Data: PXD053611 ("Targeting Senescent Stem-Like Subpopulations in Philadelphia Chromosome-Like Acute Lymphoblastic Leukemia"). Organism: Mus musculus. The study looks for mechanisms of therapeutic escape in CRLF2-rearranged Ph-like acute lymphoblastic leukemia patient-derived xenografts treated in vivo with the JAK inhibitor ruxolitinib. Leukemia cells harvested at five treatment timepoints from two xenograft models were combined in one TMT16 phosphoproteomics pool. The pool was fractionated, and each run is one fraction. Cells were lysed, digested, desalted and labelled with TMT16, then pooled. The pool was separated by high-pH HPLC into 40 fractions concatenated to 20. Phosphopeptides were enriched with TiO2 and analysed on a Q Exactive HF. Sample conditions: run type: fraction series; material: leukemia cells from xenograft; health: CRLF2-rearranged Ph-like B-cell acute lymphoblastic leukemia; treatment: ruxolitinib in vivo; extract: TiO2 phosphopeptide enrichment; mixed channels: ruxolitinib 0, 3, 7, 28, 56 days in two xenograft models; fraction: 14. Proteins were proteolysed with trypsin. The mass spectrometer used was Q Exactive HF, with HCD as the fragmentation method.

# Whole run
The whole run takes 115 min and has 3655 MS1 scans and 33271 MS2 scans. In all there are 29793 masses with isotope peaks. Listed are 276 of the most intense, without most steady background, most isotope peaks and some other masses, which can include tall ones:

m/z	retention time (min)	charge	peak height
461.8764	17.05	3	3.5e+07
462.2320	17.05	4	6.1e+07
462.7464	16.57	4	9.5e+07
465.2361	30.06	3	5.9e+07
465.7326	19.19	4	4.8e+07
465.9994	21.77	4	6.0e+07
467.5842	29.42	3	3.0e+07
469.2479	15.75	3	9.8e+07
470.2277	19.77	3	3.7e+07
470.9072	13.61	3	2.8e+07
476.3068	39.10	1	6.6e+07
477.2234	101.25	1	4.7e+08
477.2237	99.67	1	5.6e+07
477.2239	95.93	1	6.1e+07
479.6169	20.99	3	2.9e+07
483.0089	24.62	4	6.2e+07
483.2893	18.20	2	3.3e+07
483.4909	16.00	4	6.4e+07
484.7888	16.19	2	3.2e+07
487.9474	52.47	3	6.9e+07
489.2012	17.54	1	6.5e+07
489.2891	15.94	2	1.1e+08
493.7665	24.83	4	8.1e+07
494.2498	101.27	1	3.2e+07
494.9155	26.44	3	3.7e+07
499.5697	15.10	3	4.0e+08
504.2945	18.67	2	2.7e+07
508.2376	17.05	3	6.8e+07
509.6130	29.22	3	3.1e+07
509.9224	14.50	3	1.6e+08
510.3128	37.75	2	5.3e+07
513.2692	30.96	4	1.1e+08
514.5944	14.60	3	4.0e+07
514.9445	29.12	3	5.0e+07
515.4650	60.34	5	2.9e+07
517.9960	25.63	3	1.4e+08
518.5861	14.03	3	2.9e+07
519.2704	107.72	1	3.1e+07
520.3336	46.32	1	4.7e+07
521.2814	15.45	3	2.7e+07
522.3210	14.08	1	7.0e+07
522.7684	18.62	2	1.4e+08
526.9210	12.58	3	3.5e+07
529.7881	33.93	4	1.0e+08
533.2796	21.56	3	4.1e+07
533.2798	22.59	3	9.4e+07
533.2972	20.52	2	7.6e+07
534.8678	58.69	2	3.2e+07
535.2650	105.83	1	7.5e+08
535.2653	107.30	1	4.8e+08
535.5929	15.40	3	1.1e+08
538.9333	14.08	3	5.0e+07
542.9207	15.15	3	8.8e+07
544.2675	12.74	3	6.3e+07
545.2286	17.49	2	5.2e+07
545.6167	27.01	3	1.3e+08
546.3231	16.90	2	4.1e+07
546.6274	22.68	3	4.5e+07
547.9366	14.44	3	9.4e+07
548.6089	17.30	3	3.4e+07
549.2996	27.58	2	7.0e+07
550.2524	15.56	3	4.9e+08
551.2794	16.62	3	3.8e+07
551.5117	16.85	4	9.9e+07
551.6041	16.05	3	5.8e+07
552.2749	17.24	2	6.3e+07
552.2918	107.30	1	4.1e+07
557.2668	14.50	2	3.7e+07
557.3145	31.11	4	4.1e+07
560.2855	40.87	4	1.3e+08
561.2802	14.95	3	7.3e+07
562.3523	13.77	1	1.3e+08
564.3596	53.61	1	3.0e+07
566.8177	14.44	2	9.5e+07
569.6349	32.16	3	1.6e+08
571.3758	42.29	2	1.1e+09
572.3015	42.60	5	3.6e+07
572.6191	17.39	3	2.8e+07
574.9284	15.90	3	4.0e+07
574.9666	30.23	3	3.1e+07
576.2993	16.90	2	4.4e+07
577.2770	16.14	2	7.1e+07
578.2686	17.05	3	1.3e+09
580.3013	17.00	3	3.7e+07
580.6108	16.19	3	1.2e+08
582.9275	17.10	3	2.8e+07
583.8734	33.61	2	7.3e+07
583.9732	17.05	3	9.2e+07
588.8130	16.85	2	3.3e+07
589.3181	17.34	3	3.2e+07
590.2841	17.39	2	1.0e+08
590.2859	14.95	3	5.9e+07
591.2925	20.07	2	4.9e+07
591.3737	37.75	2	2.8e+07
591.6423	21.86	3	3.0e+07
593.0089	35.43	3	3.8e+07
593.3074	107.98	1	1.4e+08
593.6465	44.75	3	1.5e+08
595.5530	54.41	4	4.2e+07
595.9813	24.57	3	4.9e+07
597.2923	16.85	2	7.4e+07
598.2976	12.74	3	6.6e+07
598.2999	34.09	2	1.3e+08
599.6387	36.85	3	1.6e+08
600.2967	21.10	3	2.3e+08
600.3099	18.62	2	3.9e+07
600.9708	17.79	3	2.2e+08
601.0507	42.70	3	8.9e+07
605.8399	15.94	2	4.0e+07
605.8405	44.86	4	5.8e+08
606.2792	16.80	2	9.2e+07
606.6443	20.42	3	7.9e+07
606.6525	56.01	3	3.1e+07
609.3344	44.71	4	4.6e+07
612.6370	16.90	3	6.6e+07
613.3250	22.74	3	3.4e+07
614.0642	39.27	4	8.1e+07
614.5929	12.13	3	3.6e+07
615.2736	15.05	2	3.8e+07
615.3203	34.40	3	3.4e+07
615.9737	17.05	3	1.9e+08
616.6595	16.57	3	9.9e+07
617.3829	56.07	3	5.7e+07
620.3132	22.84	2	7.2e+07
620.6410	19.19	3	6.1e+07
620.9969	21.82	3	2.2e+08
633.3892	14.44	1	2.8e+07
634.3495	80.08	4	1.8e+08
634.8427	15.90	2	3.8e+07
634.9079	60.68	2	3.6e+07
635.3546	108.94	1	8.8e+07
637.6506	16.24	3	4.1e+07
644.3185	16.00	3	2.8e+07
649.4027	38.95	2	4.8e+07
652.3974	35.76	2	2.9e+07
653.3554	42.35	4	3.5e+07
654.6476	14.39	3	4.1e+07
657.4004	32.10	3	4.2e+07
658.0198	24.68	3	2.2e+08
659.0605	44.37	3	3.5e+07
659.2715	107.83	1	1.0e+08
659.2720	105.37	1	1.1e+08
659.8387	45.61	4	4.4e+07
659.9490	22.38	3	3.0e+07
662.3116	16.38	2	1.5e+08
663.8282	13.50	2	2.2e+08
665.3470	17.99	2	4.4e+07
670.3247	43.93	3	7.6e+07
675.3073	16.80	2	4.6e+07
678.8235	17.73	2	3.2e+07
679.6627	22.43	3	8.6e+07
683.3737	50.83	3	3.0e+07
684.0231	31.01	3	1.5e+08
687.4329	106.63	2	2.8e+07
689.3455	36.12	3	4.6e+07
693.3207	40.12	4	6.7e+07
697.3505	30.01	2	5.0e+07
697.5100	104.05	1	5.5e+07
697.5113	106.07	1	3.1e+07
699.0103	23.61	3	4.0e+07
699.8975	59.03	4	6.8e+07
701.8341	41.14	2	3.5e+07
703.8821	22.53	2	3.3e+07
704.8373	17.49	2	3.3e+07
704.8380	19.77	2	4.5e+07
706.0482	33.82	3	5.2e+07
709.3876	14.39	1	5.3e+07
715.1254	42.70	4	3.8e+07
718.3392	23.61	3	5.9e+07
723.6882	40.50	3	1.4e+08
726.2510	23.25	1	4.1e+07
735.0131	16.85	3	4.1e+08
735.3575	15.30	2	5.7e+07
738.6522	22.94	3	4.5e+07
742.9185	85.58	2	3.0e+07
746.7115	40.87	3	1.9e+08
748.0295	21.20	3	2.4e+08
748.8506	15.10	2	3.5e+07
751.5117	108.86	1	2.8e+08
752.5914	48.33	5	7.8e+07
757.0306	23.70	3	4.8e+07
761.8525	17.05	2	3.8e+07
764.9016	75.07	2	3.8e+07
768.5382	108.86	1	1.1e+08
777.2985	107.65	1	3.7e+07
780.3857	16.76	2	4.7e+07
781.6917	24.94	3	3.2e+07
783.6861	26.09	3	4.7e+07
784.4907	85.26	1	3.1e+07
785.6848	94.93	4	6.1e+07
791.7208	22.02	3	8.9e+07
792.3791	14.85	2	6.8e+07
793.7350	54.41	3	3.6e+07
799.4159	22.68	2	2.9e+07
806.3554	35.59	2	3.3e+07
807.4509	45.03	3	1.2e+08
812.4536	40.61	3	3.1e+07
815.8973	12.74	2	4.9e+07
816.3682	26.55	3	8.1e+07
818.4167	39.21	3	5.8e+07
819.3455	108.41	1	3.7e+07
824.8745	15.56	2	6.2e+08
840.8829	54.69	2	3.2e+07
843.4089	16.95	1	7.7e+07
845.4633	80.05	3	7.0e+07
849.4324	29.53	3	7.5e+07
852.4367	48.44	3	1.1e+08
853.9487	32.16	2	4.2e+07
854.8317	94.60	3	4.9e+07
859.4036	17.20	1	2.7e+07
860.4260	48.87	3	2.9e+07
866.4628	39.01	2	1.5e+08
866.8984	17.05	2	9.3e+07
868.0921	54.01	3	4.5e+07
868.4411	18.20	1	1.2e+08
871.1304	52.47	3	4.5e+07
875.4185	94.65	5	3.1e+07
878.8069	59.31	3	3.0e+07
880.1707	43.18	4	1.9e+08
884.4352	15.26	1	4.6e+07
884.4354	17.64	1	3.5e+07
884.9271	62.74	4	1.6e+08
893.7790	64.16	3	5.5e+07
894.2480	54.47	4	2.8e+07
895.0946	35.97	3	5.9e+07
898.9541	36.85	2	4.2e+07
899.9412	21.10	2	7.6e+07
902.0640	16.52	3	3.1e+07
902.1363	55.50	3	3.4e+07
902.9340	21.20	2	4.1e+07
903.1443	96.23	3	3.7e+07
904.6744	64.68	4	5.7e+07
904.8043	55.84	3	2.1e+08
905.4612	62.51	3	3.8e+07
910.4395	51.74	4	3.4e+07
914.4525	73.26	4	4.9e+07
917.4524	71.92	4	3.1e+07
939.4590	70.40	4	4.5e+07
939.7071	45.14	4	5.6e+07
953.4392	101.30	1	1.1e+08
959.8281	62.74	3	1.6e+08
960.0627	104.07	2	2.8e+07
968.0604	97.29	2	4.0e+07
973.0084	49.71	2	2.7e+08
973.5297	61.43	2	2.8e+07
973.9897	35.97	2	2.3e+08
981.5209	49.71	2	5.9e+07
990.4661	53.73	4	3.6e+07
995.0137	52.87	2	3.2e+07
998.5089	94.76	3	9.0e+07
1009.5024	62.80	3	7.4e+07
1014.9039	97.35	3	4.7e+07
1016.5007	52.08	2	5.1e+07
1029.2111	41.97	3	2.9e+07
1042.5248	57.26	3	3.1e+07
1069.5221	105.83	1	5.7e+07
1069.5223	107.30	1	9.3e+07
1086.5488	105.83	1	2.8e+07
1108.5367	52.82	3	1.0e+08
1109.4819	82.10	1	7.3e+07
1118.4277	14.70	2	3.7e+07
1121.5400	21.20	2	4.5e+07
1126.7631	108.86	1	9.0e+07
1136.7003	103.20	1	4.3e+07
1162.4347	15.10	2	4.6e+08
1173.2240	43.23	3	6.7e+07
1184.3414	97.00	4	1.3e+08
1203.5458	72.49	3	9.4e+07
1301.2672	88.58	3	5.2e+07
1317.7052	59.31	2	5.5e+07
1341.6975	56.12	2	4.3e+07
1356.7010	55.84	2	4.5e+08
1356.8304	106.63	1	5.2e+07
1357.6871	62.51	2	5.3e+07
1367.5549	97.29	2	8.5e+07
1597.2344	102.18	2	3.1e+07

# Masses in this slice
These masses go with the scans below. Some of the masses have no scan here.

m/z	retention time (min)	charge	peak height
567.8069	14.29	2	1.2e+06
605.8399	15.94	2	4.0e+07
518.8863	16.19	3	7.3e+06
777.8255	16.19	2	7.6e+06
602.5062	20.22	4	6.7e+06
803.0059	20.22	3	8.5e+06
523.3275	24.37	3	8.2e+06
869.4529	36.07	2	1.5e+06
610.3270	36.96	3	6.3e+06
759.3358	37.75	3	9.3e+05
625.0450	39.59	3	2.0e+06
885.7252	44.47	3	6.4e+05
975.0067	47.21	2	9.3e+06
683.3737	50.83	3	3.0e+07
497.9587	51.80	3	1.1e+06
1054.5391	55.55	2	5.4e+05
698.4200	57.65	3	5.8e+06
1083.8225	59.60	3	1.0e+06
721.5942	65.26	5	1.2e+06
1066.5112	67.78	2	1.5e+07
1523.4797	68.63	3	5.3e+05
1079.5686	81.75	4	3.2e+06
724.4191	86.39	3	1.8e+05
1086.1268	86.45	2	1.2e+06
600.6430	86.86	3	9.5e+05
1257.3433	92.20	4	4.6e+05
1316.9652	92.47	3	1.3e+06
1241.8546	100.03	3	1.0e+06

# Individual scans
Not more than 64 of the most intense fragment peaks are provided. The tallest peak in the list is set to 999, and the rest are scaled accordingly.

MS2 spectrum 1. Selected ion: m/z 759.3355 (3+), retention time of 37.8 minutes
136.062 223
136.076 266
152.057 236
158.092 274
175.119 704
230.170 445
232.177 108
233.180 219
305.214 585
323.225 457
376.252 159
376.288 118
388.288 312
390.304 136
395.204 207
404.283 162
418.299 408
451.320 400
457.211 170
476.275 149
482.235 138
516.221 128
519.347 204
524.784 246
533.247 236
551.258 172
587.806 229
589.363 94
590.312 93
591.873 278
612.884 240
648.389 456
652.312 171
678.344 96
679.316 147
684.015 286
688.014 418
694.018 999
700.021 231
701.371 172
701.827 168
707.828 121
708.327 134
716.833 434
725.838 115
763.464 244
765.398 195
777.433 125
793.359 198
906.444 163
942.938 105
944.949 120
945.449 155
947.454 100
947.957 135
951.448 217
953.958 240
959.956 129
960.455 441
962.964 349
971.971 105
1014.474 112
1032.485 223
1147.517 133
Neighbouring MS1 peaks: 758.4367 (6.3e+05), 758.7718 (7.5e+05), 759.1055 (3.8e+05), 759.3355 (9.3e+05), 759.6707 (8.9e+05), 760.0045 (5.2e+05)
Annotated peaks: 175.119 -> y1 +R, 395.204 -> y3 +GY, 482.235 -> y4 +S, 418.299 -> b1 +[TMTpro]-L, 519.347 -> b2 +T, 648.389 -> b3 +E, 777.433 -> b4 +E, 524.784 -> b6++ +RD, 158.092 -> y1-NH3, 551.258 -> y5-H3PO4, 679.316 -> y6-H3PO4, 793.359 -> y7-H3PO4, 906.444 -> y8-H3PO4, 587.806 -> b8-H3PO4++, 701.371 -> b10-H3PO4++, 765.398 -> b11-H3PO4++, 390.304 -> a1, 136.076 -> Imm-Y, 305.214 -> tag ion
Possible sequences:
* [TMTpro]-LTEERDGS[Phospho]LNQS[Phospho]SGYR (prob. 85%)
* [TMTpro]-LTEERDGS[Phospho]LNQSS[Phospho]GYR (prob. 10%)
Localization is not certain.

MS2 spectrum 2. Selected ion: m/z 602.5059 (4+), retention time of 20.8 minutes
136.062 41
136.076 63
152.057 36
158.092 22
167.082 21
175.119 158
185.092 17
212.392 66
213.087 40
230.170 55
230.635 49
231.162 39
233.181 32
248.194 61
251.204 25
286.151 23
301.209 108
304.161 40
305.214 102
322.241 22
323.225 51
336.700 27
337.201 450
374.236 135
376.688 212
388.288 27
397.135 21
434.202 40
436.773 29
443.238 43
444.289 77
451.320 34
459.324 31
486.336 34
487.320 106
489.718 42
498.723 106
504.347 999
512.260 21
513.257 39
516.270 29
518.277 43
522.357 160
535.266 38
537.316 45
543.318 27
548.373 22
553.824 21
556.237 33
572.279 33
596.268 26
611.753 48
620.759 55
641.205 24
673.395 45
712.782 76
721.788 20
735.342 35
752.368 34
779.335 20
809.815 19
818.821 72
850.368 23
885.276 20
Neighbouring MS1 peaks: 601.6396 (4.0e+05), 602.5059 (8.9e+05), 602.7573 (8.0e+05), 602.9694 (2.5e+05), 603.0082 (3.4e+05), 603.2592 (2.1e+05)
Annotated peaks: 175.119 -> y1 +R, 304.161 -> y2 +E, 230.635 -> y3++ +R, 752.368 -> y5 +YE, 376.688 -> y5++, 434.202 -> y6++ +D, 498.723 -> y7++ +E, 556.237 -> y8++ +D, 620.759 -> y9++ +E, 231.162 -> b1++ +[TMTpro]-R, 673.395 -> b3 +PD, 337.201 -> b3++, 443.238 -> b5++ +PD, 158.092 -> y1-NH3, 286.151 -> y2-H2O, 572.279 -> y4-NH3, 735.342 -> y5-NH3, 850.368 -> y6-NH3, 489.718 -> y7-H2O++, 611.753 -> y9-H2O++, 712.782 -> y11-H3PO4++, 818.821 -> y13-H3PO4++, 535.266 -> b7-H3PO4++, 779.335 -> b11-H3PO4++, 136.076 -> Imm-Y, 305.214 -> tag ion
Possible sequences:
* [TMTpro]-RPDPDS[Phospho]DEDEDYERER (prob. 99%)

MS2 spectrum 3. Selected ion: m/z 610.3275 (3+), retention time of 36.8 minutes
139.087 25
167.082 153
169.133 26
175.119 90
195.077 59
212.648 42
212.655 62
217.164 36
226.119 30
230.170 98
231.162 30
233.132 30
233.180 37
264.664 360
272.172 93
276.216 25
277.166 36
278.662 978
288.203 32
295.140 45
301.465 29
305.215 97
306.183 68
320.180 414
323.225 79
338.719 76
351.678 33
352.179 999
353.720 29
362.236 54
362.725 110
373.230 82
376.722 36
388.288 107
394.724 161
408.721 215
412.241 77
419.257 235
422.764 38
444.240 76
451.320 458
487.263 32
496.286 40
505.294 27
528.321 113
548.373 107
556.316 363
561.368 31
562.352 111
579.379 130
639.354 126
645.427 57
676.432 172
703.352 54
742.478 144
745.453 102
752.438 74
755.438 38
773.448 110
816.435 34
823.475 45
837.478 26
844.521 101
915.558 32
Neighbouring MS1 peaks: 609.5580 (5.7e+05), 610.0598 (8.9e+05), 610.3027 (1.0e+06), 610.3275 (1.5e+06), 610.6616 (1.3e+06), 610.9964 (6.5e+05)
Annotated peaks: 451.320 -> y1 +K[TMTpro], 579.379 -> y2 +Q, 676.432 -> y3 +P, 338.719 -> y3++, 362.236 -> b1 +[TMTpro]-G, 419.257 -> b2 +G, 556.316 -> b3 +H, 278.662 -> b3++, 703.352 -> b4 +M[Oxidation], 352.179 -> b4++, 816.435 -> b5 +I, 408.721 -> b5++, 444.240 -> b6++ +A, 561.368 -> y2-H2O, 562.352 -> y2-NH3, 745.453 -> y4-H3PO4, 373.230 -> y4-H3PO4++, 844.521 -> y5-H3PO4, 422.764 -> y5-H3PO4++, 915.558 -> y6-H3PO4, 639.354 -> b4-CH4SO, 752.438 -> b5-CH4SO, 823.475 -> b6-CH4SO, 528.321 -> a3, 226.119 -> int. PQ, 305.215 -> tag ion
Possible sequences:
* [TMTpro]-GGHM[Oxidation]IAVS[Phospho]PQK[TMTpro] (prob. 99%)

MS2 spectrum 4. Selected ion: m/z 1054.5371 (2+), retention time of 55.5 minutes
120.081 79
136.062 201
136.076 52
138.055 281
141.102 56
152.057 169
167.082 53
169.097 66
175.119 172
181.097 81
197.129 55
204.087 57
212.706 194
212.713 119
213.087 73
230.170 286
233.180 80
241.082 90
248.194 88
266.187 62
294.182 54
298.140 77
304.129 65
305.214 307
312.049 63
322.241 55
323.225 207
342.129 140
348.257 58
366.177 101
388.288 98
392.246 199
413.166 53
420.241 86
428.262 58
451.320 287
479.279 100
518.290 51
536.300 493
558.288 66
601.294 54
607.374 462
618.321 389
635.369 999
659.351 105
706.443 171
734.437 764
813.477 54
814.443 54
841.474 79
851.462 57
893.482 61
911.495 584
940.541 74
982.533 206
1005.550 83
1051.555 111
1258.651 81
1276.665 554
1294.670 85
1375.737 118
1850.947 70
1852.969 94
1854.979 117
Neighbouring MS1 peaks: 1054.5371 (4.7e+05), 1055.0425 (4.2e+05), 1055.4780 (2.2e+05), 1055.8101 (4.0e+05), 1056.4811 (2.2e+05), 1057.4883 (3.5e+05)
Annotated peaks: 175.119 -> y1 +R, 618.321 -> y6, 814.443 -> y8 +PV, 911.495 -> y9 +P, 982.533 -> y10 +A, 392.246 -> b1 +[TMTpro]-S, 479.279 -> b2 +S, 536.300 -> b3 +G, 635.369 -> b4 +V, 734.437 -> b5 +V, 601.294 -> y6-NH3, 893.482 -> y9-H2O, 1051.555 -> y11-H3PO4, 1276.665 -> y13-H3PO4, 1375.737 -> y14-H3PO4, 518.290 -> b3-H2O, 813.477 -> b6-H2O, 607.374 -> a4, 706.443 -> a5, 1005.550 -> precursor-H3PO4++, 141.102 -> int. AP-CO, 169.097 -> int. AP, 197.129 -> int. VP, 294.182 -> int. PPV, 305.214 -> tag ion
Possible sequences:
* [TMTpro]-SSGVVPQS[Phospho]APPVPTASSR (prob. 99%)

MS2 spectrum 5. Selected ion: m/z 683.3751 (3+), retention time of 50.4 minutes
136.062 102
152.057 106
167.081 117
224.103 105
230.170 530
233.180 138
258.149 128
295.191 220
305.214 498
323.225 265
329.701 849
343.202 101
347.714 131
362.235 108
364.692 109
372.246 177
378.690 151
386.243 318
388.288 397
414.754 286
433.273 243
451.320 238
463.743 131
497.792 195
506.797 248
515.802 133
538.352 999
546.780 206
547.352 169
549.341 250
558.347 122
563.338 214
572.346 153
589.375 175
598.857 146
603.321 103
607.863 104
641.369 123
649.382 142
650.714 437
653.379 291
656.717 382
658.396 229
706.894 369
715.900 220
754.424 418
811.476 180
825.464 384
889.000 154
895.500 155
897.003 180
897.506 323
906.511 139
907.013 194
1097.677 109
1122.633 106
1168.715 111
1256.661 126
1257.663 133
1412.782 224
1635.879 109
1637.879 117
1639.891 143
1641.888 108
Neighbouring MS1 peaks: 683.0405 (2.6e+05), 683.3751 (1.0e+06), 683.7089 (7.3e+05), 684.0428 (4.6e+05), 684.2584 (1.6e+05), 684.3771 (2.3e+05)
Annotated peaks: none made
Possible sequences: unidentified

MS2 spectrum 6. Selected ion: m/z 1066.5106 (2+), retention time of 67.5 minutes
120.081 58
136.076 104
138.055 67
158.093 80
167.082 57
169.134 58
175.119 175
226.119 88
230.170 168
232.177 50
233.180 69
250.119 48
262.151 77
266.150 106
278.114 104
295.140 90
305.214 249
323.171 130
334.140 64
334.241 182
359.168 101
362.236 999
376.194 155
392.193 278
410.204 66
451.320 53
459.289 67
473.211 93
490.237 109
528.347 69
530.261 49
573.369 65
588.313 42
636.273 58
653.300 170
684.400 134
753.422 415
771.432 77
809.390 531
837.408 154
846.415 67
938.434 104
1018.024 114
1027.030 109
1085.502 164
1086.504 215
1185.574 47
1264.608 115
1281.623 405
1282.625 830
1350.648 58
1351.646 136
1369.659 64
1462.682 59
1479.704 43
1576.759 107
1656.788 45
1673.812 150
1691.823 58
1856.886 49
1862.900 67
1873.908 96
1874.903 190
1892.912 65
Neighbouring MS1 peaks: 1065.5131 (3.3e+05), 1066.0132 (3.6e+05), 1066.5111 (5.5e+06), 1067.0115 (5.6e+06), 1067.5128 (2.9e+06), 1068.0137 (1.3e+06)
Annotated peaks: 175.119 -> y1 +R, 262.151 -> y2 +S, 376.194 -> y3 +N, 490.237 -> y4 +N, 653.300 -> y5 +Y, 809.390 -> y7 +GV, 938.434 -> y8 +E, 1085.502 -> y9 +F, 1281.623 -> y11 +PV, 362.236 -> b1 +[TMTpro]-G, 459.289 -> b2 +P, 684.400 -> b4 +PQ, 158.093 -> y1-NH3, 359.168 -> y3-NH3, 473.211 -> y4-NH3, 636.273 -> y5-NH3, 1350.648 -> y12-H3PO4, 753.422 -> b5-H3PO4, 1462.682 -> b11-NH3, 334.241 -> a1, 528.347 -> a3, 226.119 -> int. PQ, 250.119 -> int. YN-CO, 278.114 -> int. YN, 323.171 -> int. PPQ, 334.140 -> int. FEG, 530.261 -> int. PVFEG, 120.081 -> Imm-F, 136.076 -> Imm-Y, 305.214 -> tag ion, 1086.504 -> y9 isotope
Possible sequences:
* [TMTpro]-GPPQS[Phospho]PVFEGVYNNSR (prob. 99%)

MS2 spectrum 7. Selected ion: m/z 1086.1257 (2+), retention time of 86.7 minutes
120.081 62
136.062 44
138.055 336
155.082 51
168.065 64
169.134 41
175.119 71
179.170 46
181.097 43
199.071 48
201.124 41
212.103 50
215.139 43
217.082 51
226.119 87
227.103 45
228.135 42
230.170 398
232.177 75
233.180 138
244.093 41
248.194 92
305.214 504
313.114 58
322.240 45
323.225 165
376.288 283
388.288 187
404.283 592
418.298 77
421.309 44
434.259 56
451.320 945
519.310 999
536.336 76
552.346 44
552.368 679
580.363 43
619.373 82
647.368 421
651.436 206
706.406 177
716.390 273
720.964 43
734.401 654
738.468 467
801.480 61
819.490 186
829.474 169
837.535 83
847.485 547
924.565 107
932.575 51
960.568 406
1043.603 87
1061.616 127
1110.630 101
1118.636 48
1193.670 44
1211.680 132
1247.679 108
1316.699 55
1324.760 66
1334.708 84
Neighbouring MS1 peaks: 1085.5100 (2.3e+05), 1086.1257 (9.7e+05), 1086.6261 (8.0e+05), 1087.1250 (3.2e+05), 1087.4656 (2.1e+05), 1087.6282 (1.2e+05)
Annotated peaks: 451.320 -> y1 +K[TMTpro], 552.368 -> y2 +T, 651.436 -> y3 +V, 738.468 -> y4 +S, 837.535 -> y5 +V, 924.565 -> y6 +S, 1110.630 -> y8 +GE, 1211.680 -> y9 +T, 1324.760 -> y10 +L, 404.283 -> b1 +[TMTpro]-V, 519.310 -> b2 +D, 647.368 -> b3 +Q, 734.401 -> b4 +S, 847.485 -> b5 +I, 960.568 -> b6 +L, 1061.616 -> b7 +T, 1118.636 -> b8 +G, 1247.679 -> b9 +E, 1334.708 -> b10 +S, 1193.670 -> y9-H2O, 716.390 -> b4-H2O, 829.474 -> b5-H2O, 1043.603 -> b7-H2O, 1316.699 -> b10-H2O, 376.288 -> a1, 619.373 -> a3, 706.406 -> a4, 819.490 -> a5, 932.575 -> a6, 199.071 -> int. ES-H2O, 201.124 -> int. SI, 215.139 -> int. LT, 217.082 -> int. ES, 244.093 -> int. DQ, 305.214 -> tag ion
Possible sequences:
* [TMTpro]-VDQSILTGESVSVTK[TMTpro] (prob. 99%)

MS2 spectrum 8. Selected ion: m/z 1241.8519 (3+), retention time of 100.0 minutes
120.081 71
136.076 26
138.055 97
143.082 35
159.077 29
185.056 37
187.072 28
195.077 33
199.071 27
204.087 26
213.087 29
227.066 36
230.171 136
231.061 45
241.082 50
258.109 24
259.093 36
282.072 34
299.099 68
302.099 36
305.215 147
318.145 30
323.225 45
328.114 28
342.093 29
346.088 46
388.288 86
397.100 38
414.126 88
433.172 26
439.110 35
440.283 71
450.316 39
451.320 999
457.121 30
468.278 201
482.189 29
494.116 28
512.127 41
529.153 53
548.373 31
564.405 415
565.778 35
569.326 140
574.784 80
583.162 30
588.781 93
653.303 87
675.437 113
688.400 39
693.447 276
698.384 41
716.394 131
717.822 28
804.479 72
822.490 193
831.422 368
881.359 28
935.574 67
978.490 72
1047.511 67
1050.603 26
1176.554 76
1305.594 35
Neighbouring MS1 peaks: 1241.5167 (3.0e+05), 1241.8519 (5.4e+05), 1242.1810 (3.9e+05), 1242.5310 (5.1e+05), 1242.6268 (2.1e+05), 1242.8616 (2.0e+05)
Annotated peaks: 451.320 -> y1 +K[TMTpro], 564.405 -> y2 +L, 693.447 -> y3 +E, 822.490 -> y4 +E, 935.574 -> y5 +L, 1050.603 -> y6 +D, 468.278 -> b1 +[TMTpro]-Y, 569.326 -> b2 +T, 716.394 -> b3 +F, 831.422 -> b4 +D, 978.490 -> b5 +F, 675.437 -> y3-H2O, 804.479 -> y4-H2O, 698.384 -> b3-H2O, 1047.511 -> b6-H3PO4, 1176.554 -> b7-H3PO4, 1305.594 -> b8-H3PO4, 440.283 -> a1, 688.400 -> a3, 143.082 -> int. AA, 159.077 -> int. DA-CO, 187.072 -> int. DA, 231.061 -> int. DD, 241.082 -> int. EE-H2O, 258.109 -> int. DAA, 259.093 -> int. EE, 302.099 -> int. DDA, 346.088 -> int. DDD, 120.081 -> Imm-F, 136.076 -> Imm-Y, 305.215 -> tag ion
Possible sequences:
* [TMTpro]-YTFDFS[Phospho]EEEDDDAAAADDS[Phospho]NDLEELK[TMTpro] isolated at M+1 (prob. 98%)

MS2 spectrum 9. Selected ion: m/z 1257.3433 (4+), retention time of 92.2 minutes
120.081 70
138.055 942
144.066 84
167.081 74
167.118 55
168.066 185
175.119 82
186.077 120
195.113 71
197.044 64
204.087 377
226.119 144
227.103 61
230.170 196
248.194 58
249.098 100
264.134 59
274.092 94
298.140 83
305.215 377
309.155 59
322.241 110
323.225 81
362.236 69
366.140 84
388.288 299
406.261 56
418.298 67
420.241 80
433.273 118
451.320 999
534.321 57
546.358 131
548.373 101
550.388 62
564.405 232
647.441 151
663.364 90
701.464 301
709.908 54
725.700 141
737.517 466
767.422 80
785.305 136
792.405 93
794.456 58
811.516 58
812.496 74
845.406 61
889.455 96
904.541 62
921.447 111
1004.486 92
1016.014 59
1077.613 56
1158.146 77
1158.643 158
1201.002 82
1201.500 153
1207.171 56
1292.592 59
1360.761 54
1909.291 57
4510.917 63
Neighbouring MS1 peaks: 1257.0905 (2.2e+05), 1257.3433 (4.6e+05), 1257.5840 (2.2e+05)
Annotated peaks: 451.320 -> y1 +K[TMTpro], 564.405 -> y2 +L, 701.464 -> y3 +H, 1016.014 -> y14++, 362.236 -> b1 +[TMTpro]-G, 433.273 -> b2 +A, 534.321 -> b3 +T, 663.364 -> b4 +E, 792.405 -> b5 +E, 921.447 -> b6 +E, 1292.592 -> b9 +QQD, 811.516 -> y4-H2O, 812.496 -> y4-NH3, 1077.613 -> y6-NH3, 709.908 -> y9-NH3++, 305.215 -> tag ion
Possible sequences:
* [TMTpro]-GATEEEQQDS[Phospho]GSEPRGDEDDIPLGPQSNVS[Phospho]LLDQHQHLK[TMTpro] isolated at M+2 (prob. 20%)
* [TMTpro]-GATEEEQQDS[Phospho]GSEPRGDEDDIPLGPQS[Phospho]NVSLLDQHQHLK[TMTpro] isolated at M+2 (prob. 20%)
* [TMTpro]-GATEEEQQDSGS[Phospho]EPRGDEDDIPLGPQSNVS[Phospho]LLDQHQHLK[TMTpro] isolated at M+2 (prob. 20%)
* [TMTpro]-GATEEEQQDSGS[Phospho]EPRGDEDDIPLGPQS[Phospho]NVSLLDQHQHLK[TMTpro] isolated at M+2 (prob. 15%)
* another sequence or form (prob. 25%)
Localization is not certain.

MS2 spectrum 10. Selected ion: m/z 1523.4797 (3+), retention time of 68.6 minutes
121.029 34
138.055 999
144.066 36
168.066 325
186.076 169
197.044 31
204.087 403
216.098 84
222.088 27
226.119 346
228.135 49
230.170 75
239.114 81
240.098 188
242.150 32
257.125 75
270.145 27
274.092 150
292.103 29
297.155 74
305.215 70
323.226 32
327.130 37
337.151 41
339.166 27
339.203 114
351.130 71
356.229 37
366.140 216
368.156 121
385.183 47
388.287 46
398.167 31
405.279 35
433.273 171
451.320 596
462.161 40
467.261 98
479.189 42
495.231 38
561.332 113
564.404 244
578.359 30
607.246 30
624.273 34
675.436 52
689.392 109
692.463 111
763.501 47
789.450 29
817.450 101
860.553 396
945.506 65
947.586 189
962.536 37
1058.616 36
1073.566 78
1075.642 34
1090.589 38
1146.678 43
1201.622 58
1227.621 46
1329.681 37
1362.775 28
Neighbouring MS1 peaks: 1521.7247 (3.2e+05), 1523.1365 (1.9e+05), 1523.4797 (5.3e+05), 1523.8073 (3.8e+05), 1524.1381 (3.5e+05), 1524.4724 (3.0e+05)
Annotated peaks: 451.320 -> y1 +K[TMTpro], 564.404 -> y2 +I, 692.463 -> y3 +Q, 763.501 -> y4 +A, 860.553 -> y5 +P, 947.586 -> y6 +S, 1075.642 -> y7 +Q, 1146.678 -> y8 +A, 433.273 -> b1 +[TMTpro]-Q, 561.332 -> b2 +Q, 689.392 -> b3 +Q, 817.450 -> b4 +Q, 945.506 -> b5 +Q, 1073.566 -> b6 +Q, 1201.622 -> b7 +Q, 1329.681 -> b8 +Q, 675.436 -> y3-NH3, 1058.616 -> y7-NH3, 405.279 -> a1, 789.450 -> a4, 297.155 -> int. PAQ, 339.203 -> int. PQL, 385.183 -> int. QQQ, 467.261 -> int. PQLQ, 305.215 -> tag ion
Possible sequences:
* [TMTpro]-QQQQQQQQQQQQQQTSQVQVPQLQSQAQSPAQIK[TMTpro] isolated at M+1 (prob. 70%)
* another sequence or form (prob. 30%)

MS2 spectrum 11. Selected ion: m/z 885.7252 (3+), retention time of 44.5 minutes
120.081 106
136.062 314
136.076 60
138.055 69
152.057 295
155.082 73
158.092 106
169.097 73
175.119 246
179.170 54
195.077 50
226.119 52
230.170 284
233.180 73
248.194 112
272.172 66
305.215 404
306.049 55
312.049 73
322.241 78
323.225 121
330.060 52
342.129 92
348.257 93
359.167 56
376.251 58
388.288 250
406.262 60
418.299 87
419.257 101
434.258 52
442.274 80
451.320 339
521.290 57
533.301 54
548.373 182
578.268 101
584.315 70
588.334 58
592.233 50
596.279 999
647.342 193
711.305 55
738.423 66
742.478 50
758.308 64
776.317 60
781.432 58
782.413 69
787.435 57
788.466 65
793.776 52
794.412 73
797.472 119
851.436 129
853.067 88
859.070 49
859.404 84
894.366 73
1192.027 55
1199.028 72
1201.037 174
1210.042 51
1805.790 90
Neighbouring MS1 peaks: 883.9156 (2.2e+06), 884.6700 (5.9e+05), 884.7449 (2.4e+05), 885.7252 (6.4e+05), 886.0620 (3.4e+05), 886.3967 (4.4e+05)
Annotated peaks: 175.119 -> y1 +R, 596.279 -> y6, 711.305 -> y7 +D, 419.257 -> b2 +[TMTpro]-GG, 533.301 -> b4 +GG, 647.342 -> b5 +N, 794.412 -> b6 +F, 851.436 -> b7 +G, 158.092 -> y1-NH3, 359.167 -> y4-NH3, 578.268 -> y6-H2O, 894.366 -> y10-H3PO4, 853.067 -> precursor-H3PO4+++, 120.081 -> Imm-F, 136.076 -> Imm-Y, 305.215 -> tag ion
Possible sequences:
* [TMTpro]-GGGGNFGPGPGSNFRGGS[Phospho]DGYGSGR (prob. 75%)
* [TMTpro]-GGGGNFGPGPGS[Phospho]NFRGGSDGYGSGR (prob. 10%)
Localization is not certain.

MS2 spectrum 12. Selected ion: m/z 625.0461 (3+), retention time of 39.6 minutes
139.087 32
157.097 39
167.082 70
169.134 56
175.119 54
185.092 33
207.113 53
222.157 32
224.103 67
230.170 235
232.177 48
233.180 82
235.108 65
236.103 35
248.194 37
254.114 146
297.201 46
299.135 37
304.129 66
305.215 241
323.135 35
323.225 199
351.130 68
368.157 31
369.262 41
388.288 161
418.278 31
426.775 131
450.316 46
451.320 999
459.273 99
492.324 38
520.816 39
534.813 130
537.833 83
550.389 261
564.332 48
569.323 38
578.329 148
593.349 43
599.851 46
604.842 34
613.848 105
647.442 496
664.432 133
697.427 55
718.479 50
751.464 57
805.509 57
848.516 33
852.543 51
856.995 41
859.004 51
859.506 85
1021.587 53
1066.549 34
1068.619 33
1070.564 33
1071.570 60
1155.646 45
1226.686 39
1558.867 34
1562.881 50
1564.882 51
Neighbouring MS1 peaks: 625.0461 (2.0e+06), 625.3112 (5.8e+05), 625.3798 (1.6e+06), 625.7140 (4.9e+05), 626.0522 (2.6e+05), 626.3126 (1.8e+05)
Annotated peaks: 451.320 -> y1 +K[TMTpro], 550.389 -> y2 +V, 647.442 -> y3 +P, 718.479 -> y4 +A, 805.509 -> y5 +S, 1021.587 -> y7 +SE, 369.262 -> b1++ +[TMTpro]-K[TMTpro], 852.543 -> b2 +D, 426.775 -> b2++, 1068.619 -> b4 +SE, 534.813 -> b4++, 1155.646 -> b5 +S, 578.329 -> b5++, 1226.686 -> b6 +A, 613.848 -> b6++, 569.323 -> b5-H2O++, 604.842 -> b6-H2O++, 305.215 -> tag ion
Possible sequences:
* [TMTpro]-K[TMTpro]DSESAPVK[TMTpro] (prob. 99%)

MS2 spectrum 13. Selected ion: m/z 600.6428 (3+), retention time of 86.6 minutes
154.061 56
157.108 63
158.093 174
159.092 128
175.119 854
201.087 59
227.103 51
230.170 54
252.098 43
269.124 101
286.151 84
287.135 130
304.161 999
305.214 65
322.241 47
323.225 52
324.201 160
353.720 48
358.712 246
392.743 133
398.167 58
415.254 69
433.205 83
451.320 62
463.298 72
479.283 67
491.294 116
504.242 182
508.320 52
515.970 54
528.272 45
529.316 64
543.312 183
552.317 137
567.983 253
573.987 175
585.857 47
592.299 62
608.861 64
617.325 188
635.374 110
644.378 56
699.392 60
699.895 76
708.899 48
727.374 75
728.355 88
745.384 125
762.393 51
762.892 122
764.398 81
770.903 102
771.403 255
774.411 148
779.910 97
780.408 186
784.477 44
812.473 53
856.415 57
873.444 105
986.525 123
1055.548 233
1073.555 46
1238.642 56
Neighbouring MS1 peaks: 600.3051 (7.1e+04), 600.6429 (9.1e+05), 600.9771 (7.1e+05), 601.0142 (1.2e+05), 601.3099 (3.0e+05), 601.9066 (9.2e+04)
Annotated peaks: 175.119 -> y1 +R, 304.161 -> y2 +E, 433.205 -> y3 +E, 504.242 -> y4 +A, 617.325 -> y5 +L, 745.384 -> y6 +Q, 873.444 -> y7 +Q, 986.525 -> y8 +L, 491.294 -> b1 +[TMTpro]-W, 324.201 -> b2++ +R, 528.272 -> b5++ +S[Phospho]LQ, 592.299 -> b6++ +Q, 157.108 -> y1-H2O, 158.093 -> y1-NH3, 286.151 -> y2-H2O, 287.135 -> y2-NH3, 727.374 -> y6-H2O, 728.355 -> y6-NH3, 856.415 -> y7-NH3, 358.712 -> b3-H3PO4++, 415.254 -> b4-H3PO4++, 479.283 -> b5-H3PO4++, 543.312 -> b6-H3PO4++, 635.374 -> b8-H3PO4++, 699.895 -> b9-H3PO4++, 463.298 -> a1, 567.983 -> precursor-H3PO4+++, 201.087 -> int. AE, 159.092 -> Imm-W, 305.214 -> tag ion
Possible sequences:
* [TMTpro]-WRS[Phospho]LQQLAEER (prob. 99%)

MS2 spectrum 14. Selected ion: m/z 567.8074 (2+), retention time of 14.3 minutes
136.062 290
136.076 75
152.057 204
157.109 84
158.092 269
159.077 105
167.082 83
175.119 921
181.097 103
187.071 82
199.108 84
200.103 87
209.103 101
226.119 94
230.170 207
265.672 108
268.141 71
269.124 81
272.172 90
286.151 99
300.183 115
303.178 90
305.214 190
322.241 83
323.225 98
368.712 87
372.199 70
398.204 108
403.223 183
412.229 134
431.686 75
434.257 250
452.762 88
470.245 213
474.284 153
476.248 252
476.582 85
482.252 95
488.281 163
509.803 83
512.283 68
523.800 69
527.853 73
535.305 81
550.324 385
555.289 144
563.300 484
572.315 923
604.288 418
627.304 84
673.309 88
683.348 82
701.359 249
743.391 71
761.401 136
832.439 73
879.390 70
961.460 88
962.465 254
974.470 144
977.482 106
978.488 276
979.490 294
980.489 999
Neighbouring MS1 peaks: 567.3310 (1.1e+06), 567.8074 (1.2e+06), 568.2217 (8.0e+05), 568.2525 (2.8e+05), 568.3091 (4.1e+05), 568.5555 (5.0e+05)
Annotated peaks: 175.119 -> y1 +R, 303.178 -> y2 +Q, 572.315 -> y5 +PTA, 701.359 -> y6 +E, 434.257 -> b1 +[TMTpro]-E, 563.300 -> b2 +E, 761.401 -> b4 +PT, 832.439 -> b5 +A, 157.109 -> y1-H2O, 158.092 -> y1-NH3, 286.151 -> y2-NH3, 555.289 -> y5-NH3, 683.348 -> y6-H2O, 743.391 -> b4-H2O, 535.305 -> a2, 398.204 -> int. PTAQ, 305.214 -> tag ion
Possible sequences:
* [TMTpro]-EEPTAQR (prob. 98%)

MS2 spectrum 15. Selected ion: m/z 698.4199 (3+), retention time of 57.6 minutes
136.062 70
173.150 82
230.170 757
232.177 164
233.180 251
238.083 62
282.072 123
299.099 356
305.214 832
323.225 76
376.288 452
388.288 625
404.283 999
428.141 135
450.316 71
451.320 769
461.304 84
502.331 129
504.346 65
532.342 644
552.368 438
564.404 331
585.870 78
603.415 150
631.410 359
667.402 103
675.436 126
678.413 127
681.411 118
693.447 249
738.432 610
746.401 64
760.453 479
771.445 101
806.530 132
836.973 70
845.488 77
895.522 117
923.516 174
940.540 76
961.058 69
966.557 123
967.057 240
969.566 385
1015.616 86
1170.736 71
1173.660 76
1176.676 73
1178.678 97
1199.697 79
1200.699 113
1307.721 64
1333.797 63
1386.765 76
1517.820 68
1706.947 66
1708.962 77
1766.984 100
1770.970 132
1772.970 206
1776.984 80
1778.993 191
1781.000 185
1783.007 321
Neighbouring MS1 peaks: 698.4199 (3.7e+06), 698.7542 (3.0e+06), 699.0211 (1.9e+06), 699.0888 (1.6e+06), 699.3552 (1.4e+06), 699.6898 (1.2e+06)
Annotated peaks: 451.320 -> y1 +K[TMTpro], 552.368 -> y2 +T, 681.411 -> y3 +E, 738.432 -> y4 +G, 1170.736 -> y5 +K[TMTpro], 585.870 -> y5++, 1333.797 -> y6 +Y, 667.402 -> y6++, 845.488 -> y9++ +QVE, 404.283 -> b1 +[TMTpro]-V, 532.342 -> b2 +Q, 631.410 -> b3 +V, 760.453 -> b4 +E, 923.516 -> b5 +Y, 678.413 -> b6++ +K[TMTpro], 771.445 -> b8++ +GE, 836.973 -> y9-NH3++, 376.288 -> a1, 504.346 -> a2, 603.415 -> a3, 895.522 -> a5, 305.214 -> tag ion
Possible sequences:
* [TMTpro]-VQVEYK[TMTpro]GETK[TMTpro] (prob. 99%)

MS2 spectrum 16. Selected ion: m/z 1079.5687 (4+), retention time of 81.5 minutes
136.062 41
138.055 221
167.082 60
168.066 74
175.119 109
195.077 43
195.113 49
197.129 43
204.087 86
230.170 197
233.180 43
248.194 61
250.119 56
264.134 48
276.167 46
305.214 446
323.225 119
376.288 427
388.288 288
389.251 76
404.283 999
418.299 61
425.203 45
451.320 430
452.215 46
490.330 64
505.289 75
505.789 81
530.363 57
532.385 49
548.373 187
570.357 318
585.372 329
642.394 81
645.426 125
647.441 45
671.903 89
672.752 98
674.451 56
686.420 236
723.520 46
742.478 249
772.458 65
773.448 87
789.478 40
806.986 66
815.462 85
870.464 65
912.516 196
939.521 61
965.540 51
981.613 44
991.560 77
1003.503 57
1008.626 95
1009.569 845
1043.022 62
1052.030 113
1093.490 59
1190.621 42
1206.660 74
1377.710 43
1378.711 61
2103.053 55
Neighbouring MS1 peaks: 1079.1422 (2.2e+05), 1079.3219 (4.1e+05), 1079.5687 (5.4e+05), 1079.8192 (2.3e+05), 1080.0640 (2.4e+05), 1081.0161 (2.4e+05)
Annotated peaks: 175.119 -> y1 +R, 276.167 -> y2 +T, 389.251 -> y3 +L, 585.372 -> y5 +PV, 686.420 -> y6 +T, 815.462 -> y7 +E, 912.516 -> y8 +P, 1009.569 -> y9 +P, 505.289 -> y9++, 404.283 -> b1 +[TMTpro]-V, 991.560 -> y9-H2O, 1377.710 -> y13-H3PO4, 570.357 -> b3-H3PO4, 671.903 -> b7-H3PO4++, 1008.626 -> b11-H3PO4++, 376.288 -> a1, 195.113 -> int. PP, 197.129 -> int. PV, 425.203 -> int. PPET, 490.330 -> int. GK[TMTpro], 530.363 -> int. PK[TMTpro], 674.451 -> int. AIGK[TMTpro], 773.448 -> int. PK[TMTpro]QD, 305.214 -> tag ion, 505.789 -> y9++ isotope, 1378.711 -> y13-H3PO4 isotope
Possible sequences:
* [TMTpro]-VPS[Phospho]PK[TMTpro]QDAIGK[TMTpro]PPPSSTSAGNQS[Phospho]PPETPVLTR isolated at M+2 (prob. 80%)
* another sequence or form (prob. 20%)

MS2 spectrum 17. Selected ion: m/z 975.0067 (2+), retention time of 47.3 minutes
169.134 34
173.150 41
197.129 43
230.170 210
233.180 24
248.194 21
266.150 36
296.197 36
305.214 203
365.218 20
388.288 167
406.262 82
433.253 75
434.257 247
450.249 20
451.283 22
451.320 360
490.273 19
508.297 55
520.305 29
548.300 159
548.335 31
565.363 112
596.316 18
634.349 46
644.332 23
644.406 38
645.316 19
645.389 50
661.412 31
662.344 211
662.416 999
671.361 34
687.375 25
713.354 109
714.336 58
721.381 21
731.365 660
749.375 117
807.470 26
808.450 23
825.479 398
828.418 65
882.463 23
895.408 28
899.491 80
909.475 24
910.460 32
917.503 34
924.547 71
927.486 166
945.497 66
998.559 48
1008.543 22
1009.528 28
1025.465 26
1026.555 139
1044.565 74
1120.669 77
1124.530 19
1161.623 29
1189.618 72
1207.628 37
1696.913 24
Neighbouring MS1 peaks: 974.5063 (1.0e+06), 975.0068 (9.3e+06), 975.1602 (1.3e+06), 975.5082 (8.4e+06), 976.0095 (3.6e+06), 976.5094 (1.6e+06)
Annotated peaks: 451.320 -> y1 +K[TMTpro], 565.363 -> y2 +N, 662.416 -> y3 +P, 825.479 -> y4 +Y, 924.547 -> y5 +V, 1120.669 -> y7 +PV, 644.332 -> y8++ +S[Phospho], 434.257 -> b1 +[TMTpro]-E, 548.300 -> b2 +N, 662.344 -> b3 +N, 1025.465 -> b6 +S[Phospho]PV, 1124.530 -> b7 +V, 548.335 -> y2-NH3, 644.406 -> y3-H2O, 645.389 -> y3-NH3, 807.470 -> y4-H2O, 808.450 -> y4-NH3, 749.375 -> y10-H2O++, 645.316 -> b3-NH3, 731.365 -> b4-H3PO4, 828.418 -> b5-H3PO4, 927.486 -> b6-H3PO4, 1026.555 -> b7-H3PO4, 1189.618 -> b8-H3PO4, 406.262 -> a1, 520.305 -> a2, 634.349 -> a3, 169.134 -> int. PV-CO, 197.129 -> int. PV, 296.197 -> int. PVV, 305.214 -> tag ion
Possible sequences:
* [TMTpro]-ENNS[Phospho]PVVYPNK[TMTpro] (prob. 99%)

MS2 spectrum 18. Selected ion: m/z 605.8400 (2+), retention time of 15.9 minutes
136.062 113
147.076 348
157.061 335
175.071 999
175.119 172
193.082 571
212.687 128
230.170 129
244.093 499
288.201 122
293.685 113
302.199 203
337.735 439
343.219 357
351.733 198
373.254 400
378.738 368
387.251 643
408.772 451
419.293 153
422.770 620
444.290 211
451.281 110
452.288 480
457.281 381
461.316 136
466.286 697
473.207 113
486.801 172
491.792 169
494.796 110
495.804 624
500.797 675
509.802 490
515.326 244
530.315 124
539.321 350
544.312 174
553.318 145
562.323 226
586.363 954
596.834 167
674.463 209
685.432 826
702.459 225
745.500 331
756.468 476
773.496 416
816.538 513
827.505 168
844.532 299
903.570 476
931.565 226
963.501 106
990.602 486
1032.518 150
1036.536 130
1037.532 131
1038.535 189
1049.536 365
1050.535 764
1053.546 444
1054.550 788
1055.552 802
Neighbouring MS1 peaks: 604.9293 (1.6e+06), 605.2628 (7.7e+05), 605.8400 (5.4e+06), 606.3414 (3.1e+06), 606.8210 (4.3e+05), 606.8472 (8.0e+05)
Annotated peaks: 193.082 -> y2 +SS, 461.316 -> b1 +[TMTpro]-R, 702.459 -> b4 +AAV, 773.496 -> b5 +A, 387.251 -> b5++, 844.532 -> b6 +A, 422.770 -> b6++, 931.565 -> b7 +S, 466.286 -> b7++, 509.802 -> b8++ +S, 553.318 -> b9++ +S, 175.071 -> y2-H2O, 515.326 -> b2-NH3, 586.363 -> b3-NH3, 685.432 -> b4-NH3, 756.468 -> b5-NH3, 378.738 -> b5-NH3++, 827.505 -> b6-NH3, 457.281 -> b7-H2O++, 500.797 -> b8-H2O++, 544.312 -> b9-H2O++, 674.463 -> a4, 745.500 -> a5, 816.538 -> a6, 903.570 -> a7, 596.834 -> precursor-H2O++
Possible sequences:
* [TMTpro]-RAAVAASSSS (prob. 99%)

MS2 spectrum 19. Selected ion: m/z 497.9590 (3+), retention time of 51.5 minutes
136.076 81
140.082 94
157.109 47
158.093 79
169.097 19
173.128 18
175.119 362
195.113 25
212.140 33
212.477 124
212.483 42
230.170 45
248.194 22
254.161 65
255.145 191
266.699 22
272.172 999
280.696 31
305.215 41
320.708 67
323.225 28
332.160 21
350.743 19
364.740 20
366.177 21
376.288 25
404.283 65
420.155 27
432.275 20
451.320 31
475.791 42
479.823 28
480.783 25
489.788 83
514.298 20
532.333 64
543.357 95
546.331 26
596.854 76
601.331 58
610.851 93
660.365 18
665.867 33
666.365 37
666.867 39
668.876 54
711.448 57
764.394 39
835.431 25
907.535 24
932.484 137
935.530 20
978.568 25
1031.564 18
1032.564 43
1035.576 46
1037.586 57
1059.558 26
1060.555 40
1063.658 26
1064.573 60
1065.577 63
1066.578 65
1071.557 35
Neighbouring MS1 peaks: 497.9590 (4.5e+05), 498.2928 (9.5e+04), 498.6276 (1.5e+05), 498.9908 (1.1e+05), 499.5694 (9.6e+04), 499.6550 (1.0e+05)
Annotated peaks: 175.119 -> y1 +R, 272.172 -> y2 +P, 514.298 -> y4 +LE, 601.331 -> y5 +S, 764.394 -> y6 +Y, 835.431 -> y7 +A, 932.484 -> y8 +P, 404.283 -> b1 +[TMTpro]-V, 280.696 -> b2++ +R, 364.740 -> b4++ +PA, 978.568 -> b6 +YS, 489.788 -> b6++, 546.331 -> b7++ +L, 610.851 -> b8++ +E, 157.109 -> y1-H2O, 158.093 -> y1-NH3, 254.161 -> y2-H2O, 255.145 -> y2-NH3, 1071.557 -> y9-NH3, 543.357 -> b2-NH3, 320.708 -> b3-NH3++, 711.448 -> b4-NH3, 480.783 -> b6-H2O++, 376.288 -> a1, 169.097 -> int. PA, 332.160 -> int. PAY, 136.076 -> Imm-Y, 305.215 -> tag ion
Possible sequences:
* [TMTpro]-VRPAYSLEPR (prob. 99%)

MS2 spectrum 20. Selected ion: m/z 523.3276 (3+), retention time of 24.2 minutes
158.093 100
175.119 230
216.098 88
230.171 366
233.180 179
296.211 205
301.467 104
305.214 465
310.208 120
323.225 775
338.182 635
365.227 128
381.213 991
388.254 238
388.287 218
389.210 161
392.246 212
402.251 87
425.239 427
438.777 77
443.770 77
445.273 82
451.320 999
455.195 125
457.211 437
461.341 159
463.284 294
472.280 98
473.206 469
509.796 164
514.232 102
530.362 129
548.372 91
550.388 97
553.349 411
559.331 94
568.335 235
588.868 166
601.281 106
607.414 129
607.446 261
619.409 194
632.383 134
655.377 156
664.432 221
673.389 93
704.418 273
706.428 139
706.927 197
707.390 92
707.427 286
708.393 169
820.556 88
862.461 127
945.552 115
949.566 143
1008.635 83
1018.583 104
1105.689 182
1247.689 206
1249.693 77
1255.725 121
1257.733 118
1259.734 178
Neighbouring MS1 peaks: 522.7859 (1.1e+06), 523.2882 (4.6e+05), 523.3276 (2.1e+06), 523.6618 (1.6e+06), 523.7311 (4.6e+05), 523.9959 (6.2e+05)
Annotated peaks: 451.320 -> y1 +K[TMTpro], 550.388 -> y2 +V, 664.432 -> y3 +N, 1105.689 -> y7, 553.349 -> y7++, 588.868 -> y8++ +A, 392.246 -> b1 +[TMTpro]-S, 463.284 -> b2 +A, 1018.583 -> b7, 445.273 -> b2-H2O, 305.214 -> tag ion
Possible sequences:
* [TMTpro]-SATVQINVK[TMTpro] (prob. 50%)
* another sequence or form (prob. 50%)

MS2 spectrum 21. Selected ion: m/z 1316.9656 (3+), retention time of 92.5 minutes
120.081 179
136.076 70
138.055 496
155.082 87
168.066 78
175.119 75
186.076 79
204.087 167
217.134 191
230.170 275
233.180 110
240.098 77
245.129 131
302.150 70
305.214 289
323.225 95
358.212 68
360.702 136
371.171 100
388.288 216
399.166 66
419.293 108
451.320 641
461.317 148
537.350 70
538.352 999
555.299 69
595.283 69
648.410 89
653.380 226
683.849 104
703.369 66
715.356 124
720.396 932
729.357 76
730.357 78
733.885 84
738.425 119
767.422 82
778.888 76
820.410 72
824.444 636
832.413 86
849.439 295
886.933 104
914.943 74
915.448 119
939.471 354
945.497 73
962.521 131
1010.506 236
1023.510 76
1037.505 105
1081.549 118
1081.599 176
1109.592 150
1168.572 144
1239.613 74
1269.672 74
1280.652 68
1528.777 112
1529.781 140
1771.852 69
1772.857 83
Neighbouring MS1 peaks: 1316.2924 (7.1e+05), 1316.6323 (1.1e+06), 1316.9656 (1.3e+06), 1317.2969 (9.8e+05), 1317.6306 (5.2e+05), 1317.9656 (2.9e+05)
Annotated peaks: 175.119 -> y1 +R, 849.439 -> y7, 939.471 -> b8, 1109.592 -> b10 +VA, 358.212 -> y3-NH3, 832.413 -> y7-NH3, 820.410 -> b7-H2O, 1081.599 -> a10, 120.081 -> Imm-F, 136.076 -> Imm-Y
Possible sequences:
* VFSDIIYTVASC[Carbamidomethyl]TENEASRYGRFLC[Carbamidomethyl]C[Carbamidomethyl]MLETVTR (prob. 60%)
* another sequence or form (prob. 40%)

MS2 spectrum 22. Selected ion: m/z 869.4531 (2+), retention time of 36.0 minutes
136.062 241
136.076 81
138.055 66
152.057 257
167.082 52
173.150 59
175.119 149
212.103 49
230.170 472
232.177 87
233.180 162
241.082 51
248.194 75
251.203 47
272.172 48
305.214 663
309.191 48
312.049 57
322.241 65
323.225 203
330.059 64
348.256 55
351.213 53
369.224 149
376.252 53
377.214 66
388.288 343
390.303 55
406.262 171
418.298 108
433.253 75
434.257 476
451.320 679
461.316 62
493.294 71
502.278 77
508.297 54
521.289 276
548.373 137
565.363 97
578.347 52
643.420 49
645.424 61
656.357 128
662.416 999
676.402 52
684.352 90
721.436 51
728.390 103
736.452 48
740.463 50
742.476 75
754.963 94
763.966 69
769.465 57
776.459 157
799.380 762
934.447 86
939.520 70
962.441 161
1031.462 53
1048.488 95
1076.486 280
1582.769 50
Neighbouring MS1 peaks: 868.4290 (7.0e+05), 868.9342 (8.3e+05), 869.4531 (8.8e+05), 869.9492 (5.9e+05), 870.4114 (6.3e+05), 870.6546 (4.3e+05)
Annotated peaks: 451.320 -> y1 +K[TMTpro], 565.363 -> y2 +N, 662.416 -> y3 +P, 776.459 -> y4 +N, 939.520 -> y5 +Y, 434.257 -> b1 +[TMTpro]-E, 521.289 -> b2 +S, 684.352 -> b3 +Y, 799.380 -> b4 +D, 962.441 -> b5 +Y, 1076.486 -> b6 +N, 406.262 -> a1, 493.294 -> a2, 656.357 -> a3, 934.447 -> a5, 1048.488 -> a6, 212.103 -> int. NP, 136.076 -> Imm-Y, 305.214 -> tag ion
Possible sequences:
* [TMTpro]-ESYDYNPNK[TMTpro] (prob. 99%)

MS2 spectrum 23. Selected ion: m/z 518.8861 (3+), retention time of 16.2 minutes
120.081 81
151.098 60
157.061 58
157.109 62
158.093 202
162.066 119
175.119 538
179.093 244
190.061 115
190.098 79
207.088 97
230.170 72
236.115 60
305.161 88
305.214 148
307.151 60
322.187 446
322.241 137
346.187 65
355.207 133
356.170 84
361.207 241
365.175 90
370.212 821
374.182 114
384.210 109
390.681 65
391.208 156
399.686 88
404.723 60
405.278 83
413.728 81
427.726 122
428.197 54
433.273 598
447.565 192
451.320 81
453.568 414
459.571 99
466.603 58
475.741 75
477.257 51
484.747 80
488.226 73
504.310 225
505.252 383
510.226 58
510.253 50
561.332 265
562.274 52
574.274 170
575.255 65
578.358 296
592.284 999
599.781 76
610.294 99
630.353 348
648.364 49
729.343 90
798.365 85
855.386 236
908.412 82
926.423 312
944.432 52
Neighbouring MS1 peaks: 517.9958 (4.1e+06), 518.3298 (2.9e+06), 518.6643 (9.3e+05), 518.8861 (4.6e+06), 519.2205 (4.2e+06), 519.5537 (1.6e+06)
Annotated peaks: 175.119 -> y1 +R, 322.187 -> y2 +F, 433.273 -> b1 +[TMTpro]-Q, 504.310 -> b2 +A, 561.332 -> b3 +G, 157.109 -> y1-H2O, 158.093 -> y1-NH3, 305.161 -> y2-NH3, 391.208 -> y3-H3PO4, 505.252 -> y4-H3PO4, 592.284 -> y5-H3PO4, 729.343 -> y6-H3PO4, 365.175 -> y6-H3PO4++, 630.353 -> b4-H3PO4, 384.210 -> b5-H3PO4++, 427.726 -> b6-H3PO4++, 484.747 -> b7-H3PO4++, 405.278 -> a1, 120.081 -> Imm-F, 305.214 -> tag ion
Possible sequences:
* [TMTpro]-QAGS[Phospho]HSNS[Phospho]FR (prob. 99%)

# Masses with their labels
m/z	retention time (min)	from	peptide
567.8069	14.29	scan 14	[TMTpro]-EEPTAQR
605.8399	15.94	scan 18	[TMTpro]-RAAVAASSSS
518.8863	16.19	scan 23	[TMTpro]-QAGS[Phospho]HSNS[Phospho]FR
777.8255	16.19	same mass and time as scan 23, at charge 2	[TMTpro]-QAGS[Phospho]HSNS[Phospho]FR
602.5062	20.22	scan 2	[TMTpro]-RPDPDS[Phospho]DEDEDYERER
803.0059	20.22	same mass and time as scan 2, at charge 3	[TMTpro]-RPDPDS[Phospho]DEDEDYERER
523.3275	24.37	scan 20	[TMTpro]-SATVQINVK[TMTpro] (uncertain)
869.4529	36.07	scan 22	[TMTpro]-ESYDYNPNK[TMTpro]
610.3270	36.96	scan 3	[TMTpro]-GGHM[Oxidation]IAVS[Phospho]PQK[TMTpro]
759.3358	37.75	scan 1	[TMTpro]-LTEERDGS[Phospho]LNQS[Phospho]SGYR (site uncertain)
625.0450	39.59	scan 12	[TMTpro]-K[TMTpro]DSESAPVK[TMTpro]
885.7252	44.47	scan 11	[TMTpro]-GGGGNFGPGPGSNFRGGS[Phospho]DGYGSGR (site uncertain)
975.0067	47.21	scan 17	[TMTpro]-ENNS[Phospho]PVVYPNK[TMTpro]
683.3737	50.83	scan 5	unknown
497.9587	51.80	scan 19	[TMTpro]-VRPAYSLEPR
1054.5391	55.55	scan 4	[TMTpro]-SSGVVPQS[Phospho]APPVPTASSR
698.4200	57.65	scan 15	[TMTpro]-VQVEYK[TMTpro]GETK[TMTpro]
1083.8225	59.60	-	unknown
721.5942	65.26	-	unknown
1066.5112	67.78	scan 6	[TMTpro]-GPPQS[Phospho]PVFEGVYNNSR
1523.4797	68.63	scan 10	[TMTpro]-QQQQQQQQQQQQQQTSQVQVPQLQSQAQSPAQIK[TMTpro] isolated at M+1 (uncertain)
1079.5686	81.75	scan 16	[TMTpro]-VPS[Phospho]PK[TMTpro]QDAIGK[TMTpro]PPPSSTSAGNQS[Phospho]PPETPVLTR isolated at M+2 (uncertain)
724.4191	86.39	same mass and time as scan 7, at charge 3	[TMTpro]-VDQSILTGESVSVTK[TMTpro]
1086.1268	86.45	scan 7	[TMTpro]-VDQSILTGESVSVTK[TMTpro]
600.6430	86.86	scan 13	[TMTpro]-WRS[Phospho]LQQLAEER
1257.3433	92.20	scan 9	[TMTpro]-GATEEEQQDS[Phospho]GSEPRGDEDDIPLGPQSNVS[Phospho]LLDQHQHLK[TMTpro] isolated at M+2 (only a guess)
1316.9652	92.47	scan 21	VFSDIIYTVASC[Carbamidomethyl]TENEASRYGRFLC[Carbamidomethyl]C[Carbamidomethyl]MLETVTR (uncertain)
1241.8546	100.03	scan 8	[TMTpro]-YTFDFS[Phospho]EEEDDDAAAADDS[Phospho]NDLEELK[TMTpro] isolated at M+1